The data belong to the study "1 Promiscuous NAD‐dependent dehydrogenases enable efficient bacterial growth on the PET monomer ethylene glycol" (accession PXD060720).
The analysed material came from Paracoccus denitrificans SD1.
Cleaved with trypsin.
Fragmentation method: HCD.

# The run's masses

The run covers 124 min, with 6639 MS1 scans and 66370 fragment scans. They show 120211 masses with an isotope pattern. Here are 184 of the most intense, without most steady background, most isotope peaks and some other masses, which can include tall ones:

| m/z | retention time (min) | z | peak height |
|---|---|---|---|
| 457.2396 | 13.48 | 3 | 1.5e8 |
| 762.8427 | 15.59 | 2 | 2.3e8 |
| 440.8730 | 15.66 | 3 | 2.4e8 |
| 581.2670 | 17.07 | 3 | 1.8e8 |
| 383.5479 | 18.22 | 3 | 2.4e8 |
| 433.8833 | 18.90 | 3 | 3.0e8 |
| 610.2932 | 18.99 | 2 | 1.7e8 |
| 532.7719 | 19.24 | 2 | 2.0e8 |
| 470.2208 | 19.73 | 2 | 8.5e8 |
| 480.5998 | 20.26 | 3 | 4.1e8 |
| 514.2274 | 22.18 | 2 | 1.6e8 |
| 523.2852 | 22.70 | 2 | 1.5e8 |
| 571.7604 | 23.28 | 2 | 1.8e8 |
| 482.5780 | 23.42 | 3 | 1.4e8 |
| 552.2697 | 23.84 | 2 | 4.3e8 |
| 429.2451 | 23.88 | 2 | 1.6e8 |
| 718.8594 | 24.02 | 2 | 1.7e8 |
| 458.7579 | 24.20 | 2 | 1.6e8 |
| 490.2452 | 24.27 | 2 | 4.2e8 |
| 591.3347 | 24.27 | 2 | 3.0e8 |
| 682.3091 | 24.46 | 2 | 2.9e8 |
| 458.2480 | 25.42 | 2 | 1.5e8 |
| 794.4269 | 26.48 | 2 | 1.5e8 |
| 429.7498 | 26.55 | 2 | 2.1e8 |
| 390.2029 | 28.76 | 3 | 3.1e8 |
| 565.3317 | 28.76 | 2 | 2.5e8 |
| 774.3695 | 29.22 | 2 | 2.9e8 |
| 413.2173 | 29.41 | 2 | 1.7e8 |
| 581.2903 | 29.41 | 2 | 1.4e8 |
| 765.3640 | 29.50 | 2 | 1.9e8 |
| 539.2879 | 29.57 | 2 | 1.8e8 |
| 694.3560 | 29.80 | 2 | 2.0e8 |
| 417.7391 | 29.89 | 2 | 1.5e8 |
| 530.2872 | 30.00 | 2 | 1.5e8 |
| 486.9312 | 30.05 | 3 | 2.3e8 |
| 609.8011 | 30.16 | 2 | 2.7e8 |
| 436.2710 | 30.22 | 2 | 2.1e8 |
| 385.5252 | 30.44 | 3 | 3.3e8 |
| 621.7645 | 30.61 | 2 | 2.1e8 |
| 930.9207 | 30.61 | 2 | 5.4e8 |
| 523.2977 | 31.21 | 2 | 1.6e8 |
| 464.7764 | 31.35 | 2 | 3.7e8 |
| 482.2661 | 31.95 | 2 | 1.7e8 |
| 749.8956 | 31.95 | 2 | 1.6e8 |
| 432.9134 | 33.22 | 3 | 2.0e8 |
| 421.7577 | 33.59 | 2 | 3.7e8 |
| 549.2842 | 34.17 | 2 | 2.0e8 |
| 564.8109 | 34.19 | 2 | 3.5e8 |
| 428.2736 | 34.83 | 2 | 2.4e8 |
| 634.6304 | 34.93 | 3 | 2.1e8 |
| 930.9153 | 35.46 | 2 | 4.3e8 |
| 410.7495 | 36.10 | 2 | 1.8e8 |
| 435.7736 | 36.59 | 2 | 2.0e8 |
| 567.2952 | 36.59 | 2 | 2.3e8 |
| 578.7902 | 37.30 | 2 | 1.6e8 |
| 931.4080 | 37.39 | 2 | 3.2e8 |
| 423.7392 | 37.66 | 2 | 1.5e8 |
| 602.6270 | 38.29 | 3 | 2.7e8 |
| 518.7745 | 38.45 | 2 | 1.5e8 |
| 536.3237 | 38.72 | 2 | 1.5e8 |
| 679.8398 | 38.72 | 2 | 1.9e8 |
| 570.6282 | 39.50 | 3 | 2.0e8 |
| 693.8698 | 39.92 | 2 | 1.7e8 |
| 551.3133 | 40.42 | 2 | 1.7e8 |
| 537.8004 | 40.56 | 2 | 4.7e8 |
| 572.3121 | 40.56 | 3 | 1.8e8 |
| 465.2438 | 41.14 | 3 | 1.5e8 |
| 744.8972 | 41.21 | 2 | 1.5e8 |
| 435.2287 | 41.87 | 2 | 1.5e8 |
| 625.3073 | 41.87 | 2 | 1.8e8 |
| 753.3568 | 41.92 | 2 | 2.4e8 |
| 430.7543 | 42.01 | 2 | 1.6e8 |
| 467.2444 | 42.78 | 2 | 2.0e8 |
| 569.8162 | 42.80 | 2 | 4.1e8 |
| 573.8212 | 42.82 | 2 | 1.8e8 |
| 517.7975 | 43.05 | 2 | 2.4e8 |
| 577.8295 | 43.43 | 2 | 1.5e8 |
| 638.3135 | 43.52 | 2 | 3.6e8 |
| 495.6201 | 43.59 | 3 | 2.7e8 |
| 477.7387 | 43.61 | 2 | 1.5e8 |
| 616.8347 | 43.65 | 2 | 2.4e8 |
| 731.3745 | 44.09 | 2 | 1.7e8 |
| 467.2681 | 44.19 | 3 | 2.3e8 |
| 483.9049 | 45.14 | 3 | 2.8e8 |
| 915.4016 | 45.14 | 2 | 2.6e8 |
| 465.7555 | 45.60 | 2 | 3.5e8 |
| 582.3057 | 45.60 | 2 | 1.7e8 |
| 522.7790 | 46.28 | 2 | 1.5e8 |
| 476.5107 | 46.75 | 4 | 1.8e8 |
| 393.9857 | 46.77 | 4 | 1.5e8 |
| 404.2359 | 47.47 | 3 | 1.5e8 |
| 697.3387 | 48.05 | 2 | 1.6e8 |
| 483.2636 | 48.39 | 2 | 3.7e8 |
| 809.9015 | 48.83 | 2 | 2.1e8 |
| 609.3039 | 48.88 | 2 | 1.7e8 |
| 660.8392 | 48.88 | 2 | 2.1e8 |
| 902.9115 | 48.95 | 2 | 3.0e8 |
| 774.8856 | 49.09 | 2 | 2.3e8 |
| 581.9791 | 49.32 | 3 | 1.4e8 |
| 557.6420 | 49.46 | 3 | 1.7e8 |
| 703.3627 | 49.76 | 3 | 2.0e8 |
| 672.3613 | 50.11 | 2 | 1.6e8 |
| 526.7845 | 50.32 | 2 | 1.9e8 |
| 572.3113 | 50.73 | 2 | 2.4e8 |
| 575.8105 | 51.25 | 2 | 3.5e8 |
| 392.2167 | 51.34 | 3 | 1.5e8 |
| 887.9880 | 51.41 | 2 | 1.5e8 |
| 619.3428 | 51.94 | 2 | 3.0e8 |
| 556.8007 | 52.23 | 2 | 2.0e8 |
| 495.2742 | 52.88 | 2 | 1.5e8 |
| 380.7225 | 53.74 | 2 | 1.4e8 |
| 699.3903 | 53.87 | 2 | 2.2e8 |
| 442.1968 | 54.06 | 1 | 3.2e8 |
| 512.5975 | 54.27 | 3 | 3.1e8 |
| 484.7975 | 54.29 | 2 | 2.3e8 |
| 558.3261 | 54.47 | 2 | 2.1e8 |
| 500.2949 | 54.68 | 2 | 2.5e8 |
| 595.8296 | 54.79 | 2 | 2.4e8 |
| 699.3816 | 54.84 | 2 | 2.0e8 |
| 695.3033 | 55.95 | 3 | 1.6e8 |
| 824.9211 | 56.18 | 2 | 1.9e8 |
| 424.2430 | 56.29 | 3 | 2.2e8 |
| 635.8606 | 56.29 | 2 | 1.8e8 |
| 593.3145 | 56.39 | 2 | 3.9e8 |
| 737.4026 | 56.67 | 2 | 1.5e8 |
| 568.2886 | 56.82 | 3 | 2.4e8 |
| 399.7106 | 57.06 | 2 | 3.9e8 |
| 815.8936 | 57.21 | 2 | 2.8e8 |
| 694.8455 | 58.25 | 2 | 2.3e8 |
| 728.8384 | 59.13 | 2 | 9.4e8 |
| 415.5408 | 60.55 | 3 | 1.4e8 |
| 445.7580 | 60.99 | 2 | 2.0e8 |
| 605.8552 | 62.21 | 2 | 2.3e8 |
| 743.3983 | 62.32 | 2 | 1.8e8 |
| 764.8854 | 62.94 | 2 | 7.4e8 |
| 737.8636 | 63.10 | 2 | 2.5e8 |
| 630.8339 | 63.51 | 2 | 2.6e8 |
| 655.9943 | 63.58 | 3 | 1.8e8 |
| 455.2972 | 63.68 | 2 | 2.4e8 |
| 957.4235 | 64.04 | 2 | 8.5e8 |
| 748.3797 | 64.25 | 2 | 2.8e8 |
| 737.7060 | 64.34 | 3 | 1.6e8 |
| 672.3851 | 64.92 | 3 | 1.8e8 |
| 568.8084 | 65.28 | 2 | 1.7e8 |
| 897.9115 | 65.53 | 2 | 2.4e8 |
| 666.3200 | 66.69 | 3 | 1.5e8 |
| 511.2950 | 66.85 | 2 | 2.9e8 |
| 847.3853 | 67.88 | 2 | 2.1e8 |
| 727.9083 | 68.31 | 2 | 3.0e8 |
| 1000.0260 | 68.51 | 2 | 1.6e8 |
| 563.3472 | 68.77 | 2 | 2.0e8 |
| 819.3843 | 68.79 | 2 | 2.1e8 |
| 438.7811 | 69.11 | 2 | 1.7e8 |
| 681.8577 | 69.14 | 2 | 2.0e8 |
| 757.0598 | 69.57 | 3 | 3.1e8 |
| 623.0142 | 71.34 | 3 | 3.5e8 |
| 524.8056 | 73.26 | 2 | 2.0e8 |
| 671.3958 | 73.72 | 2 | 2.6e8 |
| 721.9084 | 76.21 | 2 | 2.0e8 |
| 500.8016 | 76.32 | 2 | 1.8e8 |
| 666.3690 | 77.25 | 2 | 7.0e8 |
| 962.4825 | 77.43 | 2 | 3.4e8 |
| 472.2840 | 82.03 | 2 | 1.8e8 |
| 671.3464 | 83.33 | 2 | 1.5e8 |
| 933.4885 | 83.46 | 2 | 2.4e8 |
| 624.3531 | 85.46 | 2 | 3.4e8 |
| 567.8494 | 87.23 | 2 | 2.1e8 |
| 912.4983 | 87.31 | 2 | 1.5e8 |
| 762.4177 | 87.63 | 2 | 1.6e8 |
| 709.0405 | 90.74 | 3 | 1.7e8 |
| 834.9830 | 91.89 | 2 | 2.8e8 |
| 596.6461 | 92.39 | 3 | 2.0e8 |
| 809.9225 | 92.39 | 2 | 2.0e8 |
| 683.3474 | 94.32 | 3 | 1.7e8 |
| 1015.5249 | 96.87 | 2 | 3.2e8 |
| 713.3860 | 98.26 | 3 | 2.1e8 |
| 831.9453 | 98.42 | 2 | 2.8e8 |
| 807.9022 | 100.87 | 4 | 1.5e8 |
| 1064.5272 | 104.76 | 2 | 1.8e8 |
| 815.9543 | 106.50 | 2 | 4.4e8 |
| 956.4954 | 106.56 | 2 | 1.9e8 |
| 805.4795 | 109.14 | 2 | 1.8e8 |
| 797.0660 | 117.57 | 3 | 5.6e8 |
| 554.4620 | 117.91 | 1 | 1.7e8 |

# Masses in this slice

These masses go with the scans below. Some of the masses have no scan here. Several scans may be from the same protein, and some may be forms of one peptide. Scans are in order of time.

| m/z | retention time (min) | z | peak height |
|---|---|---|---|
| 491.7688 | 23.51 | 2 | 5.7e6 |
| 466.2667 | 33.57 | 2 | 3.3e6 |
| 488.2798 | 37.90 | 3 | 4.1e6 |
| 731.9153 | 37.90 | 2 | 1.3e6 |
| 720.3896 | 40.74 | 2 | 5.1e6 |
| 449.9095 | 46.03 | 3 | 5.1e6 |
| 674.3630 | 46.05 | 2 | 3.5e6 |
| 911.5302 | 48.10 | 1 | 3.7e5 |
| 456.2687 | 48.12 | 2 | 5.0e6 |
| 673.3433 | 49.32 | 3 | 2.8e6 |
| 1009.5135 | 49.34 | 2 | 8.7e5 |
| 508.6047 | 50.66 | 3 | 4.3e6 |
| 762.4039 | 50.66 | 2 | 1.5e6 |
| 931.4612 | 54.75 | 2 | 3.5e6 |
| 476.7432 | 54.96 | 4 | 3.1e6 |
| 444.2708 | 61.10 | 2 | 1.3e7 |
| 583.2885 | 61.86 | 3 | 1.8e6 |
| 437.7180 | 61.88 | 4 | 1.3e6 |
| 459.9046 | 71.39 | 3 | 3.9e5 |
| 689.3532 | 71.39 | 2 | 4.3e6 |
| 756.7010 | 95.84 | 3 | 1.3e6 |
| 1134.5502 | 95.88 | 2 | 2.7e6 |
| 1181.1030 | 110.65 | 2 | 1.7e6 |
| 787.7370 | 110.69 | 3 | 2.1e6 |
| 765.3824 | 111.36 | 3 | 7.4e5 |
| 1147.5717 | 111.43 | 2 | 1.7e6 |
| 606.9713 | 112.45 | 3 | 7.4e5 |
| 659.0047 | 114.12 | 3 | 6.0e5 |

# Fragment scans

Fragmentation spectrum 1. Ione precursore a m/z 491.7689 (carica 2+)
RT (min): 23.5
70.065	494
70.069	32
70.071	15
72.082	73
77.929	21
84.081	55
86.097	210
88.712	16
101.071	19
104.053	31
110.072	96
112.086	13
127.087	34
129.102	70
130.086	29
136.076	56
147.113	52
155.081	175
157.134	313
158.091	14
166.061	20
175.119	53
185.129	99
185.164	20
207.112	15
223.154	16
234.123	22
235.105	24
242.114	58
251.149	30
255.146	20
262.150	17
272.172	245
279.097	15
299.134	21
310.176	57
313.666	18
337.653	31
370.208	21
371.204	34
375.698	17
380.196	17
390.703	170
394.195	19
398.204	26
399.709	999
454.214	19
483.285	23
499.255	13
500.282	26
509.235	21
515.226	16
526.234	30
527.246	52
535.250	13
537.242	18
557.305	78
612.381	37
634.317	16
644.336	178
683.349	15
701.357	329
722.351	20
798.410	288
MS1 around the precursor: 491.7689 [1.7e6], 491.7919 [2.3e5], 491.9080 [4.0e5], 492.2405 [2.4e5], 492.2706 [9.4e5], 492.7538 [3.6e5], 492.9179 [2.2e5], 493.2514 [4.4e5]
Identified fragments: 175.119 y1 | 272.172 y2 | 500.282 y4 | 557.305 y5 | 644.336 y6 | 701.357 y7 | 798.410 y8 | 399.709 y8^2+ | 185.129 b2 | 158.091 y1-NH3 | 255.146 y2-NH3 | 313.666 y6-H2O^2+ | 683.349 y7-H2O | 390.703 y8-H2O^2+ | 157.134 a2 | 127.087 internal PG-CO | 155.081 internal PG | 242.114 internal PGS | 299.134 internal PGSG | 398.204 internal PGSGV | 527.246 internal PGSGVE | 70.065 Imm-P | 72.082 Imm-V | 86.097 Imm-L/I | 112.086 Imm-R-NH3
Match: ALPGSGVEPR
Assignment confidence: very high
Competing matches: none
Source protein: Malate synthase G (glcB, A1B9C3)

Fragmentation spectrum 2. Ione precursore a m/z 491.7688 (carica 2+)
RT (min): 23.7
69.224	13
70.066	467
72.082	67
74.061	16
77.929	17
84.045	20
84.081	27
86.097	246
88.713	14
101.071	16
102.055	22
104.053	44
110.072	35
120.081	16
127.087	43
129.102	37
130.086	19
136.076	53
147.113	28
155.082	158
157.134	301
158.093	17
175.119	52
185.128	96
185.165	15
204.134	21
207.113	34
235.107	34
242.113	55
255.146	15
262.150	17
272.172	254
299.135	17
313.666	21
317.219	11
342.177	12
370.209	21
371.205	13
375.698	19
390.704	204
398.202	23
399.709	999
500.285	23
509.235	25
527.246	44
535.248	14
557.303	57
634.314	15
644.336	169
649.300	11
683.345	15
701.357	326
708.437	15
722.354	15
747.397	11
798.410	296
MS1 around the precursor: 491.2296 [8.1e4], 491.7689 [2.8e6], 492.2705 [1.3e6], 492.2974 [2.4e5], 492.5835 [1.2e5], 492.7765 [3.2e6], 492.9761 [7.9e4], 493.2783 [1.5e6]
Same precursor as scan 1 and at about the same time. Recurring here: scan 1's y1, y2, y4, y5, y6, y7, y8 and y8^2+.
Identified fragments: 175.119 y1 | 272.172 y2 | 500.285 y4 | 557.303 y5 | 644.336 y6 | 701.357 y7 | 798.410 y8 | 399.709 y8^2+ | 185.128 b2 | 158.093 y1-NH3 | 255.146 y2-NH3 | 313.666 y6-H2O^2+ | 683.345 y7-H2O | 342.177 y7-H2O^2+ | 390.704 y8-H2O^2+ | 157.134 a2 | 127.087 internal PG-CO | 155.082 internal PG | 242.113 internal PGS | 299.135 internal PGSG | 398.202 internal PGSGV | 527.246 internal PGSGVE | 70.066 Imm-P | 72.082 Imm-V | 84.045 Imm-E-H2O | 86.097 Imm-L/I | 102.055 Imm-E
Match: ALPGSGVEPR
Assignment confidence: very high
Competing matches: none
Source protein: Malate synthase G (glcB, A1B9C3)

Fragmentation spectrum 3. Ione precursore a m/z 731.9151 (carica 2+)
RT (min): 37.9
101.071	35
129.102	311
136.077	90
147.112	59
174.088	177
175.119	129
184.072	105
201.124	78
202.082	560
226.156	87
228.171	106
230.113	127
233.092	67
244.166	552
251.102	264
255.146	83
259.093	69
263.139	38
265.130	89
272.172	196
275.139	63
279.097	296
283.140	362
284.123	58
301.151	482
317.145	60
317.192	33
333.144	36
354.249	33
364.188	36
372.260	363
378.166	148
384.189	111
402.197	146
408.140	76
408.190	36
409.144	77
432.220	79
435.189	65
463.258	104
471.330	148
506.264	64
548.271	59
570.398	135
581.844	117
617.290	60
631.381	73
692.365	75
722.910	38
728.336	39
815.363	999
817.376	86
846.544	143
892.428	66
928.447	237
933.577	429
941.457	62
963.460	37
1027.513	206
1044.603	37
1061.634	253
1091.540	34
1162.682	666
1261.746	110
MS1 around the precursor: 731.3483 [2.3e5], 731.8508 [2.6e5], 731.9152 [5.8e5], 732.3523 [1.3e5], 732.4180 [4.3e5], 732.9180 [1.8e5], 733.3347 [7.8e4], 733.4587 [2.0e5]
Identified fragments: 147.112 y1 | 244.166 y2 | 372.260 y3 | 471.330 y4 | 570.398 y5 | 846.544 y7 | 933.577 y8 | 1061.634 y9 | 1162.682 y10 | 581.844 y10^2+ | 1261.746 y11 | 631.381 y11^2+ | 202.082 b2 | 301.151 b3 | 402.197 b4 | 617.290 b6 | 129.102 y1-H2O | 226.156 y2-H2O | 354.249 y3-H2O | 1044.603 y9-NH3 | 184.072 b2-H2O | 283.140 b3-H2O | 284.123 b3-NH3 | 384.189 b4-H2O | 174.088 a2 | 722.910 p-H2O^2+ | 201.124 internal VT | 228.171 internal VK | 230.113 internal TQ | 263.139 internal YV | 317.145 internal TQS | 364.188 internal SIY | 463.258 internal SIYV | 101.071 Imm-Q | 136.077 Imm-Y
Match: NSVTQSIYVVKPK
Assignment confidence: very high
Competing matches: none
Source protein: Malate synthase G (glcB, A1B9C3)
Apparently also in the isolation window: GVDYVIPGNDDAAR (2+, m/z 731.35): 175.119 y1 | 317.192 y3 | 432.220 y4 | 435.189 b4 | 815.363 y8 | 928.447 y9 | 1027.513 y10

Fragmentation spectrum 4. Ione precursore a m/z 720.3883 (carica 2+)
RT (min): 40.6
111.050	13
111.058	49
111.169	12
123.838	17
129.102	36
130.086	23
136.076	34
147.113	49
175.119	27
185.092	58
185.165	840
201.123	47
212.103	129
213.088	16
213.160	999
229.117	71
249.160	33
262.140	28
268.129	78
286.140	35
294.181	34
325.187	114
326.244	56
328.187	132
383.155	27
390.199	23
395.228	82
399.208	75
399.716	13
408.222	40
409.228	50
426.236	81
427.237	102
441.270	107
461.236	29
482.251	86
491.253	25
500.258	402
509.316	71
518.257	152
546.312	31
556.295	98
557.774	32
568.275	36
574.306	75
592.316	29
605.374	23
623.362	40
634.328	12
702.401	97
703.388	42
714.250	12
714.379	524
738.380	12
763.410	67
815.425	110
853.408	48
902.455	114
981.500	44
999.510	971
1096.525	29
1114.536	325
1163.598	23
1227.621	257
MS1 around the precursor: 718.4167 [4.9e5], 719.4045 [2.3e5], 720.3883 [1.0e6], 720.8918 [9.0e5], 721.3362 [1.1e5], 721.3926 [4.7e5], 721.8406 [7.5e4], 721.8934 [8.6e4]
Identified fragments: 147.113 y1 | 262.140 y2 | 390.199 y3 | 461.236 y4 | 518.257 y5 | 714.379 y7 | 815.425 y8 | 902.455 y9 | 999.510 y10 | 500.258 y10^2+ | 1114.536 y11 | 557.774 y11^2+ | 1227.621 y12 | 213.160 b2 | 326.244 b3 | 441.270 b4 | 129.102 y1-H2O | 130.086 y1-NH3 | 399.208 y8-H2O^2+ | 981.500 y10-H2O | 491.253 y10-H2O^2+ | 1096.525 y11-H2O | 185.165 a2 | 185.092 internal PS | 201.123 internal ID-CO | 213.088 internal DP | 229.117 internal ID | 268.129 internal PST-H2O | 286.140 internal PST | 325.187 internal PVGA | 328.187 internal VID | 568.275 internal PVGAQD
Match: IVIDPSTPVGAQDK
Assignment confidence: very high
Competing matches: none
Source protein: Malate synthase G (glcB, A1B9C3)

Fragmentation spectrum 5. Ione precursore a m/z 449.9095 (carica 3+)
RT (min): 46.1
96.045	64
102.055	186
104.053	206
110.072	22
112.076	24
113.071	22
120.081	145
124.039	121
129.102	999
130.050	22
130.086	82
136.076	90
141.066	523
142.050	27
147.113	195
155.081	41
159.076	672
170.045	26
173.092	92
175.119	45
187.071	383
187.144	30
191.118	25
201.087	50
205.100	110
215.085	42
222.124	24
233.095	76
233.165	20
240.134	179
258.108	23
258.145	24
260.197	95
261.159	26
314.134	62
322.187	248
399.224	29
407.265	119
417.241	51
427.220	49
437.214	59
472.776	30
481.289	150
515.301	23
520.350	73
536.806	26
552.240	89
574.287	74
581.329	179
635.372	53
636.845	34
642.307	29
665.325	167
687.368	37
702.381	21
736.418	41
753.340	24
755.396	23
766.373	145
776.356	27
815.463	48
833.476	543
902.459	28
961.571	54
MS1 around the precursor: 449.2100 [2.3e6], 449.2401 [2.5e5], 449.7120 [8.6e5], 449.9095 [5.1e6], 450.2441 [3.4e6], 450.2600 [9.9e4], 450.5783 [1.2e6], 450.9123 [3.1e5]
Identified fragments: 147.113 y1 | 260.197 y2 | 407.265 y3 | 520.350 y4 | 635.372 y5 | 736.418 y6 | 833.476 y7 | 417.241 y7^2+ | 961.571 y8 | 481.289 y8^2+ | 581.329 y10^2+ | 187.071 b2 | 258.108 b3 | 129.102 y1-H2O | 130.086 y1-NH3 | 815.463 y7-H2O | 472.776 y8-NH3^2+ | 536.806 y9-H2O^2+ | 636.845 y11-H2O^2+ | 159.076 a2 | 173.092 internal EA-CO | 201.087 internal EA | 233.165 internal IF-CO | 240.134 internal EK-H2O | 258.145 internal EK | 261.159 internal IF | 314.134 internal PTD | 427.220 internal PTDI | 574.287 internal PTDIF | 687.368 internal PTDIFL | 102.055 Imm-E | 120.081 Imm-F
Match: GEAEKPTDIFLK
Assignment confidence: very high
Competing matches: none
Source protein: Malate synthase G (glcB, A1B9C3)

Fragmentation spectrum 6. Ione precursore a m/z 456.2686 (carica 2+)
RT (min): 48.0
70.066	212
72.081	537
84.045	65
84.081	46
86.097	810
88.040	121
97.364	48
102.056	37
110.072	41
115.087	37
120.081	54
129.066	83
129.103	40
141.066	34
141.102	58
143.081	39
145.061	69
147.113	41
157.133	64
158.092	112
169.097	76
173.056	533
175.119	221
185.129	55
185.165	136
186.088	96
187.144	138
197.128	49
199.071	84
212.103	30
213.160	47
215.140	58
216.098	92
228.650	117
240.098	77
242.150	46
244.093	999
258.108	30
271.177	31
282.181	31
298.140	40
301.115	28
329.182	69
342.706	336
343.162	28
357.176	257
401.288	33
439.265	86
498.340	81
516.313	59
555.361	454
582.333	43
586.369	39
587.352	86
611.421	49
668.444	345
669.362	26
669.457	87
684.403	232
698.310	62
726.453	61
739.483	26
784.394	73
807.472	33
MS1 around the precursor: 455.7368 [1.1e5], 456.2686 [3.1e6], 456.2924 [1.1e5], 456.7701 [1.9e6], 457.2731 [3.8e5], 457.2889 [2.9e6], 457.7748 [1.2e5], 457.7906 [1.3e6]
Identified fragments: 175.119 y1 | 228.650 y4^2+ | 555.361 y5 | 668.444 y6 | 739.483 y7 | 173.056 b2 | 244.093 b3 | 357.176 b4 | 158.092 y1-NH3 | 271.177 y2-NH3 | 439.265 y4-NH3 | 88.040 a1 | 145.061 a2 | 216.098 a3 | 329.182 a4 | 129.066 internal GA | 141.102 internal PA-CO | 157.133 internal AL-CO | 169.097 internal PA | 185.129 internal AL | 185.165 internal LV-CO | 197.128 internal VP | 213.160 internal LV | 242.150 internal GAL | 282.181 internal PAL | 70.066 Imm-P | 72.081 Imm-V | 86.097 Imm-L/I
Match: DGALVPALR
Assignment confidence: very high
Competing matches: none
Source protein: Malate synthase G (glcB, A1B9C3)
Apparently also in the isolation window: NADLPIIR (2+, m/z 456.27): 186.088 b2 | 301.115 b3 | 401.288 y3 | 498.340 y4 | 611.421 y5 | 726.453 y6

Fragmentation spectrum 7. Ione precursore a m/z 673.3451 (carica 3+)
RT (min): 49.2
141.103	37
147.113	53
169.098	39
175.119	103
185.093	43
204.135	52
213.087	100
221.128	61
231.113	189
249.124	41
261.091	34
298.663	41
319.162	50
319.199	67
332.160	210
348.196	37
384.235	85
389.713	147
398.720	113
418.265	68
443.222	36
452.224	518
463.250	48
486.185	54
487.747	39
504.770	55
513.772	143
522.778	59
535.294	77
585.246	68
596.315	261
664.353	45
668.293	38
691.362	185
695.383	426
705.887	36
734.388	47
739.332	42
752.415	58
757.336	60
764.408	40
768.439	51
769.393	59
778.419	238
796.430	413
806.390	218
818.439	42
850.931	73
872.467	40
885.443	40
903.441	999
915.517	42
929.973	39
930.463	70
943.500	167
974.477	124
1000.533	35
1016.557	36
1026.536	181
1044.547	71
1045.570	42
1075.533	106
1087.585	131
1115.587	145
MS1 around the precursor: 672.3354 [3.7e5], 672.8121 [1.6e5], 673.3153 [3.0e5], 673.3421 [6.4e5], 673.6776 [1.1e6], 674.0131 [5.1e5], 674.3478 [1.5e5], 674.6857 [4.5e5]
Identified fragments: 147.113 y1 | 319.199 y3 | 418.265 y4 | 691.362 y7 | 806.390 y8 | 903.441 y9 | 452.224 y9^2+ | 974.477 y10 | 487.747 y10^2+ | 1075.533 y11 | 384.235 b3 | 596.315 b5 | 298.663 b5^2+ | 695.383 b6 | 348.196 b6^2+ | 796.430 b7 | 398.720 b7^2+ | 943.500 b8 | 1044.547 b9 | 522.778 b9^2+ | 1115.587 b10 | 443.222 y9-H2O^2+ | 778.419 b7-H2O | 389.713 b7-H2O^2+ | 463.250 b8-H2O^2+ | 1026.536 b9-H2O | 513.772 b9-H2O^2+ | 768.439 a7 | 1016.557 a9 | 1087.585 a10 | 141.103 internal AP-CO | 169.098 internal AP | 185.093 internal PD-CO | 213.087 internal PD | 221.128 internal TF-CO | 231.113 internal TF-H2O | 249.124 internal TF | 486.185 internal PDGSE
Match: RLNPDVTFTAPDGSEVTAK
Assignment confidence: very high
Competing matches: none
Source protein: Malate synthase G (glcB, A1B9C3)

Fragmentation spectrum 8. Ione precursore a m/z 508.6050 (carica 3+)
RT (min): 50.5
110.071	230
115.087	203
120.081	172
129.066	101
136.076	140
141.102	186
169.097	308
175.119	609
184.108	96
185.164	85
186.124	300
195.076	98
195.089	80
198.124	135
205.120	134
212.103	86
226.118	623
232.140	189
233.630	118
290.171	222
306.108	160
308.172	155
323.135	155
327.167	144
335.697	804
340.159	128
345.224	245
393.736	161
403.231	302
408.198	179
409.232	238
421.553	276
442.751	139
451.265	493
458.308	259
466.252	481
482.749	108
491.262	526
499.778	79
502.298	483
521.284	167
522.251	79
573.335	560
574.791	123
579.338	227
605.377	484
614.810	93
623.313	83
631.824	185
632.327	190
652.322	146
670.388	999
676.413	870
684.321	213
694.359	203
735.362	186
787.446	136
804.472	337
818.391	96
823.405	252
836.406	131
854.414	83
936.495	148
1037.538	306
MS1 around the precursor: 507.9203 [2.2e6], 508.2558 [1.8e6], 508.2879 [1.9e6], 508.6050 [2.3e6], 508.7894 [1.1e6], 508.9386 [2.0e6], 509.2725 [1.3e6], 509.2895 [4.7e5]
Identified fragments: 175.119 y1 | 403.231 y3 | 502.298 y4 | 573.335 y5 | 670.388 y6 | 335.697 y6^2+ | 408.198 b4 | 521.284 b5 | 652.322 b6 | 854.414 b8 | 735.362 b7-H2O | 836.406 b8-H2O | 186.124 a2 | 308.172 internal GHL | 110.071 Imm-H
Match: NVGHLMTTPAVLDR
Assignment confidence: very high
Competing matches: none
Source protein: Malate synthase G (glcB, A1B9C3)
Apparently also in the isolation window: AGMPQTLEDLGPHR (3+, m/z 507.92): 129.066 b2 | 409.232 y3 | 466.252 y4 | 579.338 y5 | 694.359 y6 | 823.405 y7 | 936.495 y8 | 1037.538 y9

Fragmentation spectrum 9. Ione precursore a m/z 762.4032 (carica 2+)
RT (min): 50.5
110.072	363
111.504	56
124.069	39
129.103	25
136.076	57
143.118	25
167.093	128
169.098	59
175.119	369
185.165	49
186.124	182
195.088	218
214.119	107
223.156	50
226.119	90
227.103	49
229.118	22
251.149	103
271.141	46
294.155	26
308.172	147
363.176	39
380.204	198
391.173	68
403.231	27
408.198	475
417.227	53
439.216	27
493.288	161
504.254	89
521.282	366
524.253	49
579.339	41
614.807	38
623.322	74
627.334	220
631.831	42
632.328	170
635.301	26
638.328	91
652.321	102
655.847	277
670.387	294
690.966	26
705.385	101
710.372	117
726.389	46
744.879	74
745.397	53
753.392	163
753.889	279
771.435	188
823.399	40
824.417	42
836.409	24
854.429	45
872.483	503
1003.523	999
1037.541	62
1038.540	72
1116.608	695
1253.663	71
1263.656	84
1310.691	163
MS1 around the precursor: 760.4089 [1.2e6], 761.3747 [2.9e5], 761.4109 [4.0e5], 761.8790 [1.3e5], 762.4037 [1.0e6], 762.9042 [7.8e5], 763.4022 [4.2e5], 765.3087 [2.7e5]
The same neutral mass as scan 8, at another charge and at about the same time. Recurring here: scan 8's b4, b5, b6, y1, y3 and y6.
Identified fragments: 175.119 y1 | 403.231 y3 | 670.387 y6 | 771.435 y7 | 872.483 y8 | 1003.523 y9 | 1116.608 y10 | 1253.663 y11 | 627.334 y11^2+ | 1310.691 y12 | 655.847 y12^2+ | 705.385 y13^2+ | 214.119 b2 | 271.141 b3 | 408.198 b4 | 521.282 b5 | 652.321 b6 | 391.173 b4-NH3 | 504.254 b5-NH3 | 635.301 b6-NH3 | 836.409 b8-H2O | 186.124 a2 | 380.204 a4 | 493.288 a5 | 753.392 p-H2O^2+ | 753.889 p-NH3^2+ | 167.093 internal GH-CO | 169.098 internal PA | 195.088 internal GH | 223.156 internal HL-CO | 229.118 internal LD | 251.149 internal HL | 294.155 internal VGH | 308.172 internal GHL | 110.072 Imm-H
Match: NVGHLMTTPAVLDR
Assignment confidence: very high
Competing matches: none
Source protein: Malate synthase G (glcB, A1B9C3)

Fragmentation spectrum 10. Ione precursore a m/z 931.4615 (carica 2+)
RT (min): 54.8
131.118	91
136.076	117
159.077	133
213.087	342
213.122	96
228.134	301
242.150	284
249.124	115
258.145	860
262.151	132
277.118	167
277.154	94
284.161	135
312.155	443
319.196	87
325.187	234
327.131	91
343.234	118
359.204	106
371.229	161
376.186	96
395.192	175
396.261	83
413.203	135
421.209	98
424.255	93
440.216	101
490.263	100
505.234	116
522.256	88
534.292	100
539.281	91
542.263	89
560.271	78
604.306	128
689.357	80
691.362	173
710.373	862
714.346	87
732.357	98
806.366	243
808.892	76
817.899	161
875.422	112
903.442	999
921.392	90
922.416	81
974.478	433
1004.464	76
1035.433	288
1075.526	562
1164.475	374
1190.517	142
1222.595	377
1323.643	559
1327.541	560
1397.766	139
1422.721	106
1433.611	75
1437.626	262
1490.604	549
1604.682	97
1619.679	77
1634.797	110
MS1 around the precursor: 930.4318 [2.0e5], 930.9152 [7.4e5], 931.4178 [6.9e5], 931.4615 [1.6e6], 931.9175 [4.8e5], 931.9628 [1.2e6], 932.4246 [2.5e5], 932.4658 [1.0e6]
Against scan 7, this peptide measures about 156.11 Da lighter. Shared peaks include scan 7's y3, y7, y9, y10 and y11. Moved by the same mass: that scan's b3 to 228.134 (b2 here), b5 to 440.216 (b4 here), b6 to 539.281 (b5 here).
Identified fragments: 319.196 y3 | 691.362 y7 | 903.442 y9 | 974.478 y10 | 1075.526 y11 | 1222.595 y12 | 1323.643 y13 | 1422.721 y14 | 1634.797 y16 | 817.899 y16^2+ | 228.134 b2 | 325.187 b3 | 440.216 b4 | 539.281 b5 | 808.892 y16-H2O^2+ | 522.256 b5-NH3 | 312.155 internal PDV | 327.131 internal NPD | 413.203 internal PDVT | 421.209 internal TFTA | 560.271 internal PDVTF
Match: LNPDVTFTAPDGSEVTAK
Assignment confidence: very high
Competing matches: none
Source protein: Malate synthase G (glcB, A1B9C3)
Apparently also in the isolation window: TGVIYYENDSDVNESR (2+, m/z 930.92): 159.077 b2 | 258.145 b3 | 262.151 y2 | 371.229 b4 | 505.234 y4 | 534.292 b5 | 604.306 y5 | 806.366 y7 | 921.392 y8 | 1035.433 y9 | 1164.475 y10 | 1327.541 y11 | 1490.604 y12

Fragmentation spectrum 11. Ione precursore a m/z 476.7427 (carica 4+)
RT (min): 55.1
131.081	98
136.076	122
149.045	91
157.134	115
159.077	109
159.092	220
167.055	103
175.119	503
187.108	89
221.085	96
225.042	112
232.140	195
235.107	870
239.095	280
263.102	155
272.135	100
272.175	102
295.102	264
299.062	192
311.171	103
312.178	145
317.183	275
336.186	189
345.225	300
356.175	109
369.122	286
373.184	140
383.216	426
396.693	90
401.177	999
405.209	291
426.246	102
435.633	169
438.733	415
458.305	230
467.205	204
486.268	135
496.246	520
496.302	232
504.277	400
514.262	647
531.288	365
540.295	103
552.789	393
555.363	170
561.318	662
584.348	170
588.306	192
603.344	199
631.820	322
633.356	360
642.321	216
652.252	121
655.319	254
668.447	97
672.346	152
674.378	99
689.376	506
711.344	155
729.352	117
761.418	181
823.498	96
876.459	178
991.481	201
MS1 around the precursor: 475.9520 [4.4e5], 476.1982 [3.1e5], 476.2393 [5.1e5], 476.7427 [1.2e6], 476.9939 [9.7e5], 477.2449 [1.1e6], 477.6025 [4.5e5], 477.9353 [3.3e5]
Identified fragments: 175.119 y1 | 312.178 y2 | 383.216 y3 | 496.302 y4 | 633.356 y5 | 317.183 y5^2+ | 876.459 y7 | 438.733 y7^2+ | 991.481 y8 | 496.246 y8^2+ | 552.789 y9^2+ | 588.306 y10^2+ | 631.820 y11^2+ | 272.135 b2 | 401.177 b3 | 514.262 b4 | 642.321 b5 | 729.352 b6 | 711.344 b6-H2O | 356.175 b6-H2O^2+ | 373.184 a3 | 486.268 a4 | 131.081 internal SA-CO | 159.077 internal SA | 159.092 Imm-W
Match: RDELQSAIDGWHIAHR
Assignment confidence: very high
Competing matches: none
Source protein: Malate synthase G (glcB, A1B9C3)

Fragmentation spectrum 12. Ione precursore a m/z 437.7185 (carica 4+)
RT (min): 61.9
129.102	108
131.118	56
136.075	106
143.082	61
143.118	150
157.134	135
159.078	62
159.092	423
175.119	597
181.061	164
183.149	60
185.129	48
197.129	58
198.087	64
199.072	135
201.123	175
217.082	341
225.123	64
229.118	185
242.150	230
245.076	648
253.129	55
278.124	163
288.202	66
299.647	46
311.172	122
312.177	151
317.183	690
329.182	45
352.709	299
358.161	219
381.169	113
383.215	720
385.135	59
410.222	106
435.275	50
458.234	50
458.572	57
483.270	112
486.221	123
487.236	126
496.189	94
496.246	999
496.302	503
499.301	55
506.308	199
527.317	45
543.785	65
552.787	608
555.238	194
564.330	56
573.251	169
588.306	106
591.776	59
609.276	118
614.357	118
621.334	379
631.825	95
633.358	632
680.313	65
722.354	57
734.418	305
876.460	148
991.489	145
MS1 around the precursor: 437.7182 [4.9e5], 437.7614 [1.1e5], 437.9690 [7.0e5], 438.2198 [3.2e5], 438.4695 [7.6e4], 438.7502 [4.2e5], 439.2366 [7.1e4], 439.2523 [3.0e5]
Against scan 11, the neutral mass is about 156.10 Da lighter. Recurring here: that scan's y5, y5^2+, y7, y8, y8^2+, y9^2+, y10^2+ and y11^2+. Moved by the same mass: scan 11's b3 to 245.076 (b2 here), b4 to 358.161 (b3 here), b5 to 486.221 (b4 here), b6 to 573.251 (b5 here).
Identified fragments: 175.119 y1 | 312.177 y2 | 383.215 y3 | 496.302 y4 | 633.358 y5 | 317.183 y5^2+ | 410.222 y6^2+ | 876.460 y7 | 991.489 y8 | 496.246 y8^2+ | 552.787 y9^2+ | 588.306 y10^2+ | 631.825 y11^2+ | 245.076 b2 | 358.161 b3 | 486.221 b4 | 573.251 b5 | 487.236 y8-H2O^2+ | 543.785 y9-H2O^2+ | 555.238 b5-H2O | 217.082 a2 | 157.134 internal AI-CO | 185.129 internal AI | 201.123 internal ID-CO | 229.118 internal ID | 242.150 internal LQ | 311.172 internal LQS-H2O | 329.182 internal LQS | 381.169 internal GWH | 159.092 Imm-W
Match: DELQSAIDGWHIAHR
Assignment confidence: very high
Competing matches: none
Source protein: Malate synthase G (glcB, A1B9C3)

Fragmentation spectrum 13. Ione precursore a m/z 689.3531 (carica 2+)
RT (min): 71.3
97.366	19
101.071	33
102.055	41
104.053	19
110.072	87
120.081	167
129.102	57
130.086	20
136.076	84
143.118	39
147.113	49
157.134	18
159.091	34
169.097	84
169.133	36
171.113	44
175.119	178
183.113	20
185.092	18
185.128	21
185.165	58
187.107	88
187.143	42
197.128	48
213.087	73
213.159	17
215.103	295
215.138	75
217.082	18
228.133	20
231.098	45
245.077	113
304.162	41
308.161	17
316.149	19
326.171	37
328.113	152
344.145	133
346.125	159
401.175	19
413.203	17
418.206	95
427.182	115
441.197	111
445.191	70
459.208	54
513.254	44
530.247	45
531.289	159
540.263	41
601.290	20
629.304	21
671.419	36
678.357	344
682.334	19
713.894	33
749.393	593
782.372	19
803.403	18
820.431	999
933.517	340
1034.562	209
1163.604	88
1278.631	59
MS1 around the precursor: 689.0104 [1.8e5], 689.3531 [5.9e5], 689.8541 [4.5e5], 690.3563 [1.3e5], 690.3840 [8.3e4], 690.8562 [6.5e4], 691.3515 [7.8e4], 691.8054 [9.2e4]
Identified fragments: 175.119 y1 | 304.162 y2 | 418.206 y3 | 531.289 y4 | 678.357 y5 | 749.393 y6 | 820.431 y7 | 933.517 y8 | 1034.562 y9 | 1163.604 y10 | 1278.631 y11 | 215.103 b2 | 344.145 b3 | 445.191 b4 | 401.175 y3-NH3 | 803.403 y7-NH3 | 427.182 b4-H2O | 540.263 b5-H2O | 682.334 b7-H2O | 187.107 a2 | 316.149 a3 | 157.134 internal LA-CO | 185.128 internal LA | 187.143 internal TL-CO | 197.128 internal TL-H2O | 213.087 internal ET-H2O | 215.138 internal TL | 217.082 internal DE-CO | 228.133 internal IN | 231.098 internal ET | 245.077 internal DE | 328.113 internal DET-H2O | 346.125 internal DET | 459.208 internal DETL | 102.055 Imm-E | 120.081 Imm-F
Match: VDETLAAFINER
Assignment confidence: very high
Competing matches: none
Source protein: Malate synthase G (glcB, A1B9C3)

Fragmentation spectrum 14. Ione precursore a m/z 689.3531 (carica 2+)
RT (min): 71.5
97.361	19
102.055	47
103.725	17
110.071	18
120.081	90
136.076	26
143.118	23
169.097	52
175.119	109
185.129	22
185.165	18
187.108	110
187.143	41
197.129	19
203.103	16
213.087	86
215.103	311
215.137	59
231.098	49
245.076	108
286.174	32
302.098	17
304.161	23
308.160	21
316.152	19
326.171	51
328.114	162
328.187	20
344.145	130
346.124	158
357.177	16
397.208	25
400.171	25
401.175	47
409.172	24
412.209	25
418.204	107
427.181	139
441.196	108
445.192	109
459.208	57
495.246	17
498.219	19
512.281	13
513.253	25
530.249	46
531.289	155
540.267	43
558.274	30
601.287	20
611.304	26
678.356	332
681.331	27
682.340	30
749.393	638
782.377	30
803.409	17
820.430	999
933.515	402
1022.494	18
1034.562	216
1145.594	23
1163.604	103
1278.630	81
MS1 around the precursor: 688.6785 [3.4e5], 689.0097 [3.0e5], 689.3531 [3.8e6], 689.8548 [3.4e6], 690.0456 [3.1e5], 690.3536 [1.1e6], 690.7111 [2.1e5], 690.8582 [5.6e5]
Same precursor as scan 13 and at about the same time. The peaks in common include scan 13's y4, y5, y6, y7, y8, y9, y10 and y11.
Identified fragments: 175.119 y1 | 304.161 y2 | 418.204 y3 | 531.289 y4 | 678.356 y5 | 749.393 y6 | 820.430 y7 | 933.515 y8 | 1034.562 y9 | 1163.604 y10 | 1278.630 y11 | 215.103 b2 | 344.145 b3 | 445.192 b4 | 558.274 b5 | 401.175 y3-NH3 | 803.409 y7-NH3 | 1145.594 y10-H2O | 427.181 b4-H2O | 540.267 b5-H2O | 611.304 b6-H2O | 682.340 b7-H2O | 187.108 a2 | 316.152 a3 | 185.129 internal LA | 187.143 internal TL-CO | 197.129 internal TL-H2O | 203.103 internal ET-CO | 213.087 internal ET-H2O | 215.137 internal TL | 231.098 internal ET | 245.076 internal DE | 286.174 internal TLA | 328.114 internal DET-H2O | 346.124 internal DET | 357.177 internal INE | 459.208 internal DETL | 102.055 Imm-E | 120.081 Imm-F
Match: VDETLAAFINER
Assignment confidence: very high
Competing matches: none
Source protein: Malate synthase G (glcB, A1B9C3)

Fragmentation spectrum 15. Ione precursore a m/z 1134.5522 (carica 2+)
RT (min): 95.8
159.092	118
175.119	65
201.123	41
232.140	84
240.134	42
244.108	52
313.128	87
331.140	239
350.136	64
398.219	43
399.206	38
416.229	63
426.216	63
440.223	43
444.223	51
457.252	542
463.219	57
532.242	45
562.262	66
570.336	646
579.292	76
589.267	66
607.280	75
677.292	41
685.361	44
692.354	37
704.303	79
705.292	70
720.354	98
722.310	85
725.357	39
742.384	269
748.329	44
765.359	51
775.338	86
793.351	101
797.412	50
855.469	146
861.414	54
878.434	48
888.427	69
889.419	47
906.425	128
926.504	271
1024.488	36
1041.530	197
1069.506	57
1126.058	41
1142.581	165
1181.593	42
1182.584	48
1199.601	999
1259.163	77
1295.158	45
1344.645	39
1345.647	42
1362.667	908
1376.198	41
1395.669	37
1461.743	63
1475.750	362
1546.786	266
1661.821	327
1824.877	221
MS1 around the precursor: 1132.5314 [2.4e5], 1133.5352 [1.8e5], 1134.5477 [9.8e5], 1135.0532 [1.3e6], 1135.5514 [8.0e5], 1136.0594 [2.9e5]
Identified fragments: 175.119 y1 | 232.140 y2 | 457.252 y4 | 570.336 y5 | 685.361 y6 | 742.384 y7 | 855.469 y8 | 926.504 y9 | 1041.530 y10 | 1142.581 y11 | 1199.601 y12 | 1362.667 y13 | 1475.750 y14 | 1546.786 y15 | 1661.821 y16 | 1824.877 y17 | 244.108 b2 | 331.140 b3 | 444.223 b4 | 722.310 b6 | 793.351 b7 | 1069.506 b9 | 440.223 y4-NH3 | 725.357 y7-NH3 | 1181.593 y12-H2O | 1182.584 y12-NH3 | 1344.645 y13-H2O | 1345.647 y13-NH3 | 313.128 b3-H2O | 426.216 b4-H2O | 704.303 b6-H2O | 775.338 b7-H2O | 888.427 b8-H2O | 416.229 a4 | 765.359 a7 | 201.123 internal SL | 350.136 internal YDA | 463.219 internal LYDA | 159.092 Imm-W
Match: WGSLYDALYGTDALGDLPQGR
Assignment confidence: very high
Competing matches: none
Source protein: Malate synthase G (glcB, A1B9C3)

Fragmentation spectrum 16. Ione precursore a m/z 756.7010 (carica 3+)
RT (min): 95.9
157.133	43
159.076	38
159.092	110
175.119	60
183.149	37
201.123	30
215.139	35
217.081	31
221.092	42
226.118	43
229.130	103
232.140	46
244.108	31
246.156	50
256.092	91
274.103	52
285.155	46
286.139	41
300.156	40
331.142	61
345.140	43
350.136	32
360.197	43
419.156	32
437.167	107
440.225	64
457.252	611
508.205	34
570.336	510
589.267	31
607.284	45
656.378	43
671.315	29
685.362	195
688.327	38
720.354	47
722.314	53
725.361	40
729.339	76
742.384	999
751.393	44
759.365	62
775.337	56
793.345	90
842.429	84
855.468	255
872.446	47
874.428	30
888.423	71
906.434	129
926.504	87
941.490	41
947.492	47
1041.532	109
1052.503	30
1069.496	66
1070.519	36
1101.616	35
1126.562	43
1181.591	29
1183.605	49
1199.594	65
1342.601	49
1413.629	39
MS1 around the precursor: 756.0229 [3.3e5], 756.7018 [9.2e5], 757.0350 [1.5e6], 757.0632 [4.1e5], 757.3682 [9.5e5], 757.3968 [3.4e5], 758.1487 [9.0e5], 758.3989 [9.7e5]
Same neutral mass as scan 15, at another charge and at about the same time. The peaks in common include scan 15's y4, y5, y6, y7, y8, y9, y10 and y12.
Identified fragments: 175.119 y1 | 232.140 y2 | 360.197 y3 | 457.252 y4 | 229.130 y4^2+ | 570.336 y5 | 685.362 y6 | 742.384 y7 | 855.468 y8 | 926.504 y9 | 1041.532 y10 | 1199.594 y12 | 244.108 b2 | 331.142 b3 | 607.284 b5 | 722.314 b6 | 793.345 b7 | 906.434 b8 | 1069.496 b9 | 1342.601 b12 | 1413.629 b13 | 440.225 y4-NH3 | 725.361 y7-NH3 | 1181.591 y12-H2O | 775.337 b7-H2O | 888.423 b8-H2O | 159.076 internal GT | 201.123 internal SL | 217.081 internal TD | 221.092 internal YG | 226.118 internal PQ | 256.092 internal GTD-H2O | 274.103 internal GTD | 286.139 internal LGD | 300.156 internal DAL | 345.140 internal GTDA | 350.136 internal YDA | 437.167 internal YGTD | 159.092 Imm-W
Match: WGSLYDALYGTDALGDLPQGR
Assignment confidence: very high
Competing matches: none
Source protein: Malate synthase G (glcB, A1B9C3)

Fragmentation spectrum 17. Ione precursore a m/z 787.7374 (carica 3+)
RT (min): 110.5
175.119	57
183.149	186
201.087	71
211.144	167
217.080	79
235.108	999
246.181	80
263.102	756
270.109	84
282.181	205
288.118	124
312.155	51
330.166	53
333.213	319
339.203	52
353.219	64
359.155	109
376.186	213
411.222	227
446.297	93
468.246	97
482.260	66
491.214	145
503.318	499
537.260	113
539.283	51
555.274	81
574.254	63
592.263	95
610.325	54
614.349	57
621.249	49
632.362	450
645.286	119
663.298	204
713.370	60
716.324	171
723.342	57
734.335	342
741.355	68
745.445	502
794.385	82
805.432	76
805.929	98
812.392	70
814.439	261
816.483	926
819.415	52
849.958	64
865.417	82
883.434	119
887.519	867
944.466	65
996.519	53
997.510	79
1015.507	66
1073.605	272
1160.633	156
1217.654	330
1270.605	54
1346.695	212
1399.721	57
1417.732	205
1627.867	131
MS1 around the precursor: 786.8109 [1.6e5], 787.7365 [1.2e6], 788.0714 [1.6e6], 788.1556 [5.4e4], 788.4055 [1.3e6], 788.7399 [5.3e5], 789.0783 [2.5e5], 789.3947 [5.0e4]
Identified fragments: 246.181 y2 | 333.213 y3 | 446.297 y4 | 503.318 y5 | 632.362 y6 | 745.445 y7 | 816.483 y8 | 887.519 y9 | 1073.605 y10 | 1160.633 y11 | 1217.654 y12 | 1346.695 y13 | 1417.732 y14 | 1627.867 y16 | 814.439 y16^2+ | 849.958 y17^2+ | 263.102 b2 | 376.186 b3 | 491.214 b4 | 592.263 b5 | 663.298 b6 | 734.335 b7 | 944.466 b9 | 1015.507 b10 | 614.349 y6-H2O | 1399.721 y14-H2O | 805.432 y16-H2O^2+ | 805.929 y16-NH3^2+ | 574.254 b5-H2O | 645.286 b6-H2O | 716.324 b7-H2O | 1270.605 b13-H2O | 235.108 a2 | 183.149 internal PL-CO | 201.087 internal AE | 211.144 internal PL | 217.080 internal DT | 270.109 internal DTA-H2O | 282.181 internal APL | 288.118 internal DTA | 312.155 internal LDT-H2O | 330.166 internal LDT | 353.219 internal AAPL | 359.155 internal DTAA | 411.222 internal PLAE | 468.246 internal PLAEG | 555.274 internal PLAEGS
Match: DFLDTAAPLAEGSWAAIEGLSVK
Assignment confidence: very high
Competing matches: none
Source protein: Malate synthase G (glcB, A1B9C3)

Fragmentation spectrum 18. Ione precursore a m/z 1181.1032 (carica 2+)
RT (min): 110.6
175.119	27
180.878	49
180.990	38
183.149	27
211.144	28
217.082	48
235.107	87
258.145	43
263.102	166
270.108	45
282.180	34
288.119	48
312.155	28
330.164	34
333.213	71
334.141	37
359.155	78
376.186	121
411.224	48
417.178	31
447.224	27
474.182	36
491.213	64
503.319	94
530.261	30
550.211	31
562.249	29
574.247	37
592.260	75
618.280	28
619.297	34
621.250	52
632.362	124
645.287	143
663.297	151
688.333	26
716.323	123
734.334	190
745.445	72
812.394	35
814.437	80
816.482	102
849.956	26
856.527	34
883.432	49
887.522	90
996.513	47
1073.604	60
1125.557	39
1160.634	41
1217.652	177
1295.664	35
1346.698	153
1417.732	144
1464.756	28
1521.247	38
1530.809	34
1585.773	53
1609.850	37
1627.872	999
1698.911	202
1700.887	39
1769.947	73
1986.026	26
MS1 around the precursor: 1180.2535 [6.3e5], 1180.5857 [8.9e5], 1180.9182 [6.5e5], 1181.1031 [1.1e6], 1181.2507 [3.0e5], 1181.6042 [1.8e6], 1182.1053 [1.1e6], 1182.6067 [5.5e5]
The same neutral mass as scan 17, in a different charge state and at about the same time. Recurring here: that scan's y10, y11, y12, y13, y14, y16, y16^2+ and y17^2+.
Identified fragments: 333.213 y3 | 503.319 y5 | 632.362 y6 | 745.445 y7 | 816.482 y8 | 887.522 y9 | 1073.604 y10 | 1160.634 y11 | 1217.652 y12 | 1346.698 y13 | 1417.732 y14 | 1530.809 y15 | 1627.872 y16 | 814.437 y16^2+ | 1698.911 y17 | 849.956 y17^2+ | 1769.947 y18 | 1986.026 y20 | 263.102 b2 | 376.186 b3 | 491.213 b4 | 592.260 b5 | 663.297 b6 | 734.334 b7 | 1609.850 y16-H2O | 574.247 b5-H2O | 645.287 b6-H2O | 716.323 b7-H2O | 235.107 a2 | 183.149 internal PL-CO | 211.144 internal PL | 217.082 internal DT | 258.145 internal GLS | 270.108 internal DTA-H2O | 282.180 internal APL | 288.119 internal DTA | 312.155 internal LDT-H2O | 330.164 internal LDT | 359.155 internal DTAA | 411.224 internal PLAE
Match: DFLDTAAPLAEGSWAAIEGLSVK
Assignment confidence: very high
Competing matches: none
Source protein: Malate synthase G (glcB, A1B9C3)

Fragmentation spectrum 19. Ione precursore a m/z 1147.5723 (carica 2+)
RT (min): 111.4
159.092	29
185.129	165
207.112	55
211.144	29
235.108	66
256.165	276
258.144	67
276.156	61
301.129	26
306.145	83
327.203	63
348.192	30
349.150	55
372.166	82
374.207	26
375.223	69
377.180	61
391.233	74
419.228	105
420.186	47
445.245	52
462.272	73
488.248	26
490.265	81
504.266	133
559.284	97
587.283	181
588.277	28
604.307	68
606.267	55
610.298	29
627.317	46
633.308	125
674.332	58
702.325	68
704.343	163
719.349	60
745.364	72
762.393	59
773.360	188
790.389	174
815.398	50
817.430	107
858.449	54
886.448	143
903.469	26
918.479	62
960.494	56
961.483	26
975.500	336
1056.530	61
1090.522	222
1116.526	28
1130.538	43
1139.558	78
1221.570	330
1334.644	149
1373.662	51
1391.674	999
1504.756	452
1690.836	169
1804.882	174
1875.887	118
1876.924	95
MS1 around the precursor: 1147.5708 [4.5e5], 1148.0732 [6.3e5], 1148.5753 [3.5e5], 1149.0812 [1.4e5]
Identified fragments: 276.156 y2 | 375.223 y3 | 504.266 y4 | 633.308 y5 | 704.343 y6 | 817.430 y7 | 918.479 y8 | 975.500 y9 | 1090.522 y10 | 1221.570 y11 | 1334.644 y12 | 1391.674 y13 | 1504.756 y14 | 1690.836 y15 | 1804.882 y16 | 185.129 b2 | 256.165 b3 | 419.228 b4 | 490.265 b5 | 604.307 b6 | 790.389 b7 | 903.469 b8 | 960.494 b9 | 258.144 y2-H2O | 1373.662 y13-H2O | 587.283 b6-NH3 | 773.360 b7-NH3 | 886.448 b8-NH3 | 391.233 a4 | 462.272 a5 | 762.393 a7 | 207.112 internal AY-CO | 235.108 internal AY | 301.129 internal NW | 306.145 internal AYA | 348.192 internal LAY | 349.150 internal YAN | 372.166 internal ANW | 420.186 internal AYAN | 159.092 Imm-W
Match: ALAYANWLGLMDGTLAEEVEK
Assignment confidence: very high
Competing matches: none
Source protein: Malate synthase G (glcB, A1B9C3)

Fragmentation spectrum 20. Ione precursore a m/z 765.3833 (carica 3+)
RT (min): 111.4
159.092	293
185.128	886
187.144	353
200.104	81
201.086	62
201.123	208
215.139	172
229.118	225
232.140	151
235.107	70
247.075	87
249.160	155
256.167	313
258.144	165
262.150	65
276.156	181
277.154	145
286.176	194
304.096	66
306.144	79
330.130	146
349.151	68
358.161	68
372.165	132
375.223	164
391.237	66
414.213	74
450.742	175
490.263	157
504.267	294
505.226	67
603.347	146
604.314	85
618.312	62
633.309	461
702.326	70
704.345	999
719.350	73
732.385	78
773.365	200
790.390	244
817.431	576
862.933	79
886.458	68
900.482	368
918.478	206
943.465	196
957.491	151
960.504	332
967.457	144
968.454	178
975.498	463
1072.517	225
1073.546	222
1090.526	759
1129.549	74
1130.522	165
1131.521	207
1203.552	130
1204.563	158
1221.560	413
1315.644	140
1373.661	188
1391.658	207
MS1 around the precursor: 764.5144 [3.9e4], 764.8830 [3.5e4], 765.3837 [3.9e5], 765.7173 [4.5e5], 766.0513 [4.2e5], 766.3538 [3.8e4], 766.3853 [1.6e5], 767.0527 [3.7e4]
Same neutral mass as scan 19, at another charge and at about the same time. Shared peaks include that scan's y5, y6, y7, y8, y9, y10, y11 and y13.
Identified fragments: 276.156 y2 | 375.223 y3 | 504.267 y4 | 633.309 y5 | 704.345 y6 | 817.431 y7 | 918.478 y8 | 975.498 y9 | 1090.526 y10 | 1221.560 y11 | 1391.658 y13 | 185.128 b2 | 256.167 b3 | 490.263 b5 | 604.314 b6 | 790.390 b7 | 960.504 b9 | 258.144 y2-H2O | 450.742 y8-H2O^2+ | 957.491 y9-H2O | 1072.517 y10-H2O | 1203.552 y11-H2O | 1373.661 y13-H2O | 773.365 b7-NH3 | 943.465 b9-NH3 | 187.144 internal TL-CO | 201.086 internal AE | 201.123 internal EV-CO | 215.139 internal TL | 229.118 internal EV | 235.107 internal AY | 247.075 internal MD | 286.176 internal TLA | 304.096 internal MDG | 306.144 internal AYA | 330.130 internal AEE | 349.151 internal YAN | 358.161 internal EEV | 372.165 internal ANW | 414.213 internal NWL | 159.092 Imm-W | 1204.563 y11-H2O M+1
Match: ALAYANWLGLMDGTLAEEVEK
Assignment confidence: very high
Competing matches: none
Source protein: Malate synthase G (glcB, A1B9C3)

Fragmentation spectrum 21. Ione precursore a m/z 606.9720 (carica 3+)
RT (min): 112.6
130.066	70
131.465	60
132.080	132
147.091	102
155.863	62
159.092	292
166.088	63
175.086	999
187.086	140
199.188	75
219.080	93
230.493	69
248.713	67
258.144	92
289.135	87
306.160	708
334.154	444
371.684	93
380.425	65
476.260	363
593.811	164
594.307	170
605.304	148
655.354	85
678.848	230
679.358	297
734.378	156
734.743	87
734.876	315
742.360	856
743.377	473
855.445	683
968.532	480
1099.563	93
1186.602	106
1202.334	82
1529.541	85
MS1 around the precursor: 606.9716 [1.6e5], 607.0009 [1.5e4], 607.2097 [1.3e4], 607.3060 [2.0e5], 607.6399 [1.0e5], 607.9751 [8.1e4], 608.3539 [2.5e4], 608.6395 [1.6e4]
Identified fragments: 476.260 y4 | 605.304 y5 | 742.360 y6 | 371.684 y6^2+ | 855.445 y7 | 968.532 y8 | 1099.563 y9 | 1186.602 y10 | 743.377 y13^2+ | 334.154 b2 | 734.378 y13-H2O^2+ | 306.160 a2 | 219.080 internal SM | 258.144 internal GLS | 159.092 Imm-W
Match: FWEGLSMLIHEFGPR
Assignment confidence: very high
Competing matches: none
Source protein: Malate synthase G (glcB, A1B9C3)

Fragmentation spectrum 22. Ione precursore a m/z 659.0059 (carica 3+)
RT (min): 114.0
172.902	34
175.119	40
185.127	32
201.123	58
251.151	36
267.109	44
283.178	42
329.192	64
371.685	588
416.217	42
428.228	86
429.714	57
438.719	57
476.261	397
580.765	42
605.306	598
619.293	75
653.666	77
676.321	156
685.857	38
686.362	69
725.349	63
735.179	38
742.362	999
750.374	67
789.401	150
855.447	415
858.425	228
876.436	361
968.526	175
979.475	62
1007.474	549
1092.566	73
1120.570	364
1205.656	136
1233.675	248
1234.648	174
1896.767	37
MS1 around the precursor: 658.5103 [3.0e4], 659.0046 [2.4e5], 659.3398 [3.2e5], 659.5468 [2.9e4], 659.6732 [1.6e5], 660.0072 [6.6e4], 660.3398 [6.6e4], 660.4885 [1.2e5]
Relative to scan 21, this peptide measures about 156.10 Da heavier. Recurring here: that scan's y4, y5, y6, y6^2+, y7 and y8.
Identified fragments: 175.119 y1 | 329.192 y3 | 476.261 y4 | 605.306 y5 | 742.362 y6 | 371.685 y6^2+ | 855.447 y7 | 428.228 y7^2+ | 968.526 y8 | 619.293 b4 | 676.321 b5 | 789.401 b6 | 876.436 b7 | 438.719 b7^2+ | 1007.474 b8 | 1120.570 b9 | 685.857 b11^2+ | 750.374 b12^2+ | 725.349 y6-NH3 | 858.425 b7-H2O | 429.714 b7-H2O^2+ | 979.475 a8 | 1092.566 a9 | 201.123 internal LS | 251.151 internal IH | 267.109 internal HE
Match: RFWEGLSMLIHEFGPR
Assignment confidence: very high
Competing matches: none
Source protein: Malate synthase G (glcB, A1B9C3)

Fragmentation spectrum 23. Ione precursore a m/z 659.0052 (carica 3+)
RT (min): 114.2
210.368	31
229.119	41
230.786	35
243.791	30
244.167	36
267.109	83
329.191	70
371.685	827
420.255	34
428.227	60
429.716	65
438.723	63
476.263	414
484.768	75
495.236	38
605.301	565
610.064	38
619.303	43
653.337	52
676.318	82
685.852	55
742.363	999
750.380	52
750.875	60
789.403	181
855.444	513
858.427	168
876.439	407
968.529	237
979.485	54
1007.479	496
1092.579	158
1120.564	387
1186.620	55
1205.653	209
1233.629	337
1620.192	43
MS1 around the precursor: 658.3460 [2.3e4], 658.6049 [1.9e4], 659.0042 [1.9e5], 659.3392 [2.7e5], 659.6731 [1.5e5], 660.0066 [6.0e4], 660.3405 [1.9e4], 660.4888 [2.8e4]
The same precursor as scan 22 and at about the same time. Shared peaks include scan 22's y3, y4, y5, y6, y6^2+, y7, y7^2+ and y8.
Identified fragments: 329.191 y3 | 476.263 y4 | 605.301 y5 | 742.363 y6 | 371.685 y6^2+ | 855.444 y7 | 428.227 y7^2+ | 968.529 y8 | 484.768 y8^2+ | 1186.620 y10 | 619.303 b4 | 676.318 b5 | 789.403 b6 | 876.439 b7 | 438.723 b7^2+ | 1007.479 b8 | 1120.564 b9 | 1233.629 b10 | 685.852 b11^2+ | 750.380 b12^2+ | 858.427 b7-H2O | 429.716 b7-H2O^2+ | 495.236 b8-H2O^2+ | 979.485 a8 | 1205.653 a10 | 653.337 p-NH3^3+ | 267.109 internal HE | 750.875 b12^2+ M+1
Match: RFWEGLSMLIHEFGPR
Assignment confidence: very high
Competing matches: none
Source protein: Malate synthase G (glcB, A1B9C3)

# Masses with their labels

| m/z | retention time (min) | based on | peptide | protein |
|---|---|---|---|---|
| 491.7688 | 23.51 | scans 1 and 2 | ALPGSGVEPR | glcB |
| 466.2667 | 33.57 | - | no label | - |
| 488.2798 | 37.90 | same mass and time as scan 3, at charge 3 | NSVTQSIYVVKPK | glcB |
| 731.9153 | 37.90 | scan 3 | NSVTQSIYVVKPK | glcB |
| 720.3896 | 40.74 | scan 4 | IVIDPSTPVGAQDK | glcB |
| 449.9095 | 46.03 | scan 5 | GEAEKPTDIFLK | glcB |
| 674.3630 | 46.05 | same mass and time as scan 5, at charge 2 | GEAEKPTDIFLK | glcB |
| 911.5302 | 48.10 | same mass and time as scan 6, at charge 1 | DGALVPALR | glcB |
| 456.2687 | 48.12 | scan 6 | DGALVPALR | glcB |
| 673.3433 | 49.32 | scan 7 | RLNPDVTFTAPDGSEVTAK | glcB |
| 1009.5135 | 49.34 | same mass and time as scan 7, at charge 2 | RLNPDVTFTAPDGSEVTAK | glcB |
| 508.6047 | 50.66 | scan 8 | NVGHLMTTPAVLDR | glcB |
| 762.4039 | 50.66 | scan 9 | NVGHLMTTPAVLDR | glcB |
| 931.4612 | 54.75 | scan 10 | LNPDVTFTAPDGSEVTAK | glcB |
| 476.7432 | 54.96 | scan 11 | RDELQSAIDGWHIAHR | glcB |
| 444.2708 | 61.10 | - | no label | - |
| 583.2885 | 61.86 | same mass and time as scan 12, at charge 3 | DELQSAIDGWHIAHR | glcB |
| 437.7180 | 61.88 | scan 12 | DELQSAIDGWHIAHR | glcB |
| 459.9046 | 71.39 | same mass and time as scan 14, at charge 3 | VDETLAAFINER | glcB |
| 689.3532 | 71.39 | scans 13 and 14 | VDETLAAFINER | glcB |
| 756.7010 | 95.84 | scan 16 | WGSLYDALYGTDALGDLPQGR | glcB |
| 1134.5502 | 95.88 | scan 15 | WGSLYDALYGTDALGDLPQGR | glcB |
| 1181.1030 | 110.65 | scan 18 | DFLDTAAPLAEGSWAAIEGLSVK | glcB |
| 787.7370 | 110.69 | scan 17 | DFLDTAAPLAEGSWAAIEGLSVK | glcB |
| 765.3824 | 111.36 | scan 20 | ALAYANWLGLMDGTLAEEVEK | glcB |
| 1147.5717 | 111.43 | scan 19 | ALAYANWLGLMDGTLAEEVEK | glcB |
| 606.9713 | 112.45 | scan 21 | FWEGLSMLIHEFGPR | glcB |
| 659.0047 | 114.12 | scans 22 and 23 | RFWEGLSMLIHEFGPR | glcB |

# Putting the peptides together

- Scans 1, 2, 3, 4, 5, 6, 7, 8, 9, 10, 11, 12, 13, 14, 15, 16, 17, 18, 19, 20, 21, 22 and 23: 16 peptides of Malate synthase G (glcB, A1B9C3). These scans cover residues 11-48, 56-71, 134-154, 170-201, 211-222, 230-243, 274-294, 302-320, 329-342 and 372-384 of its 715 residues.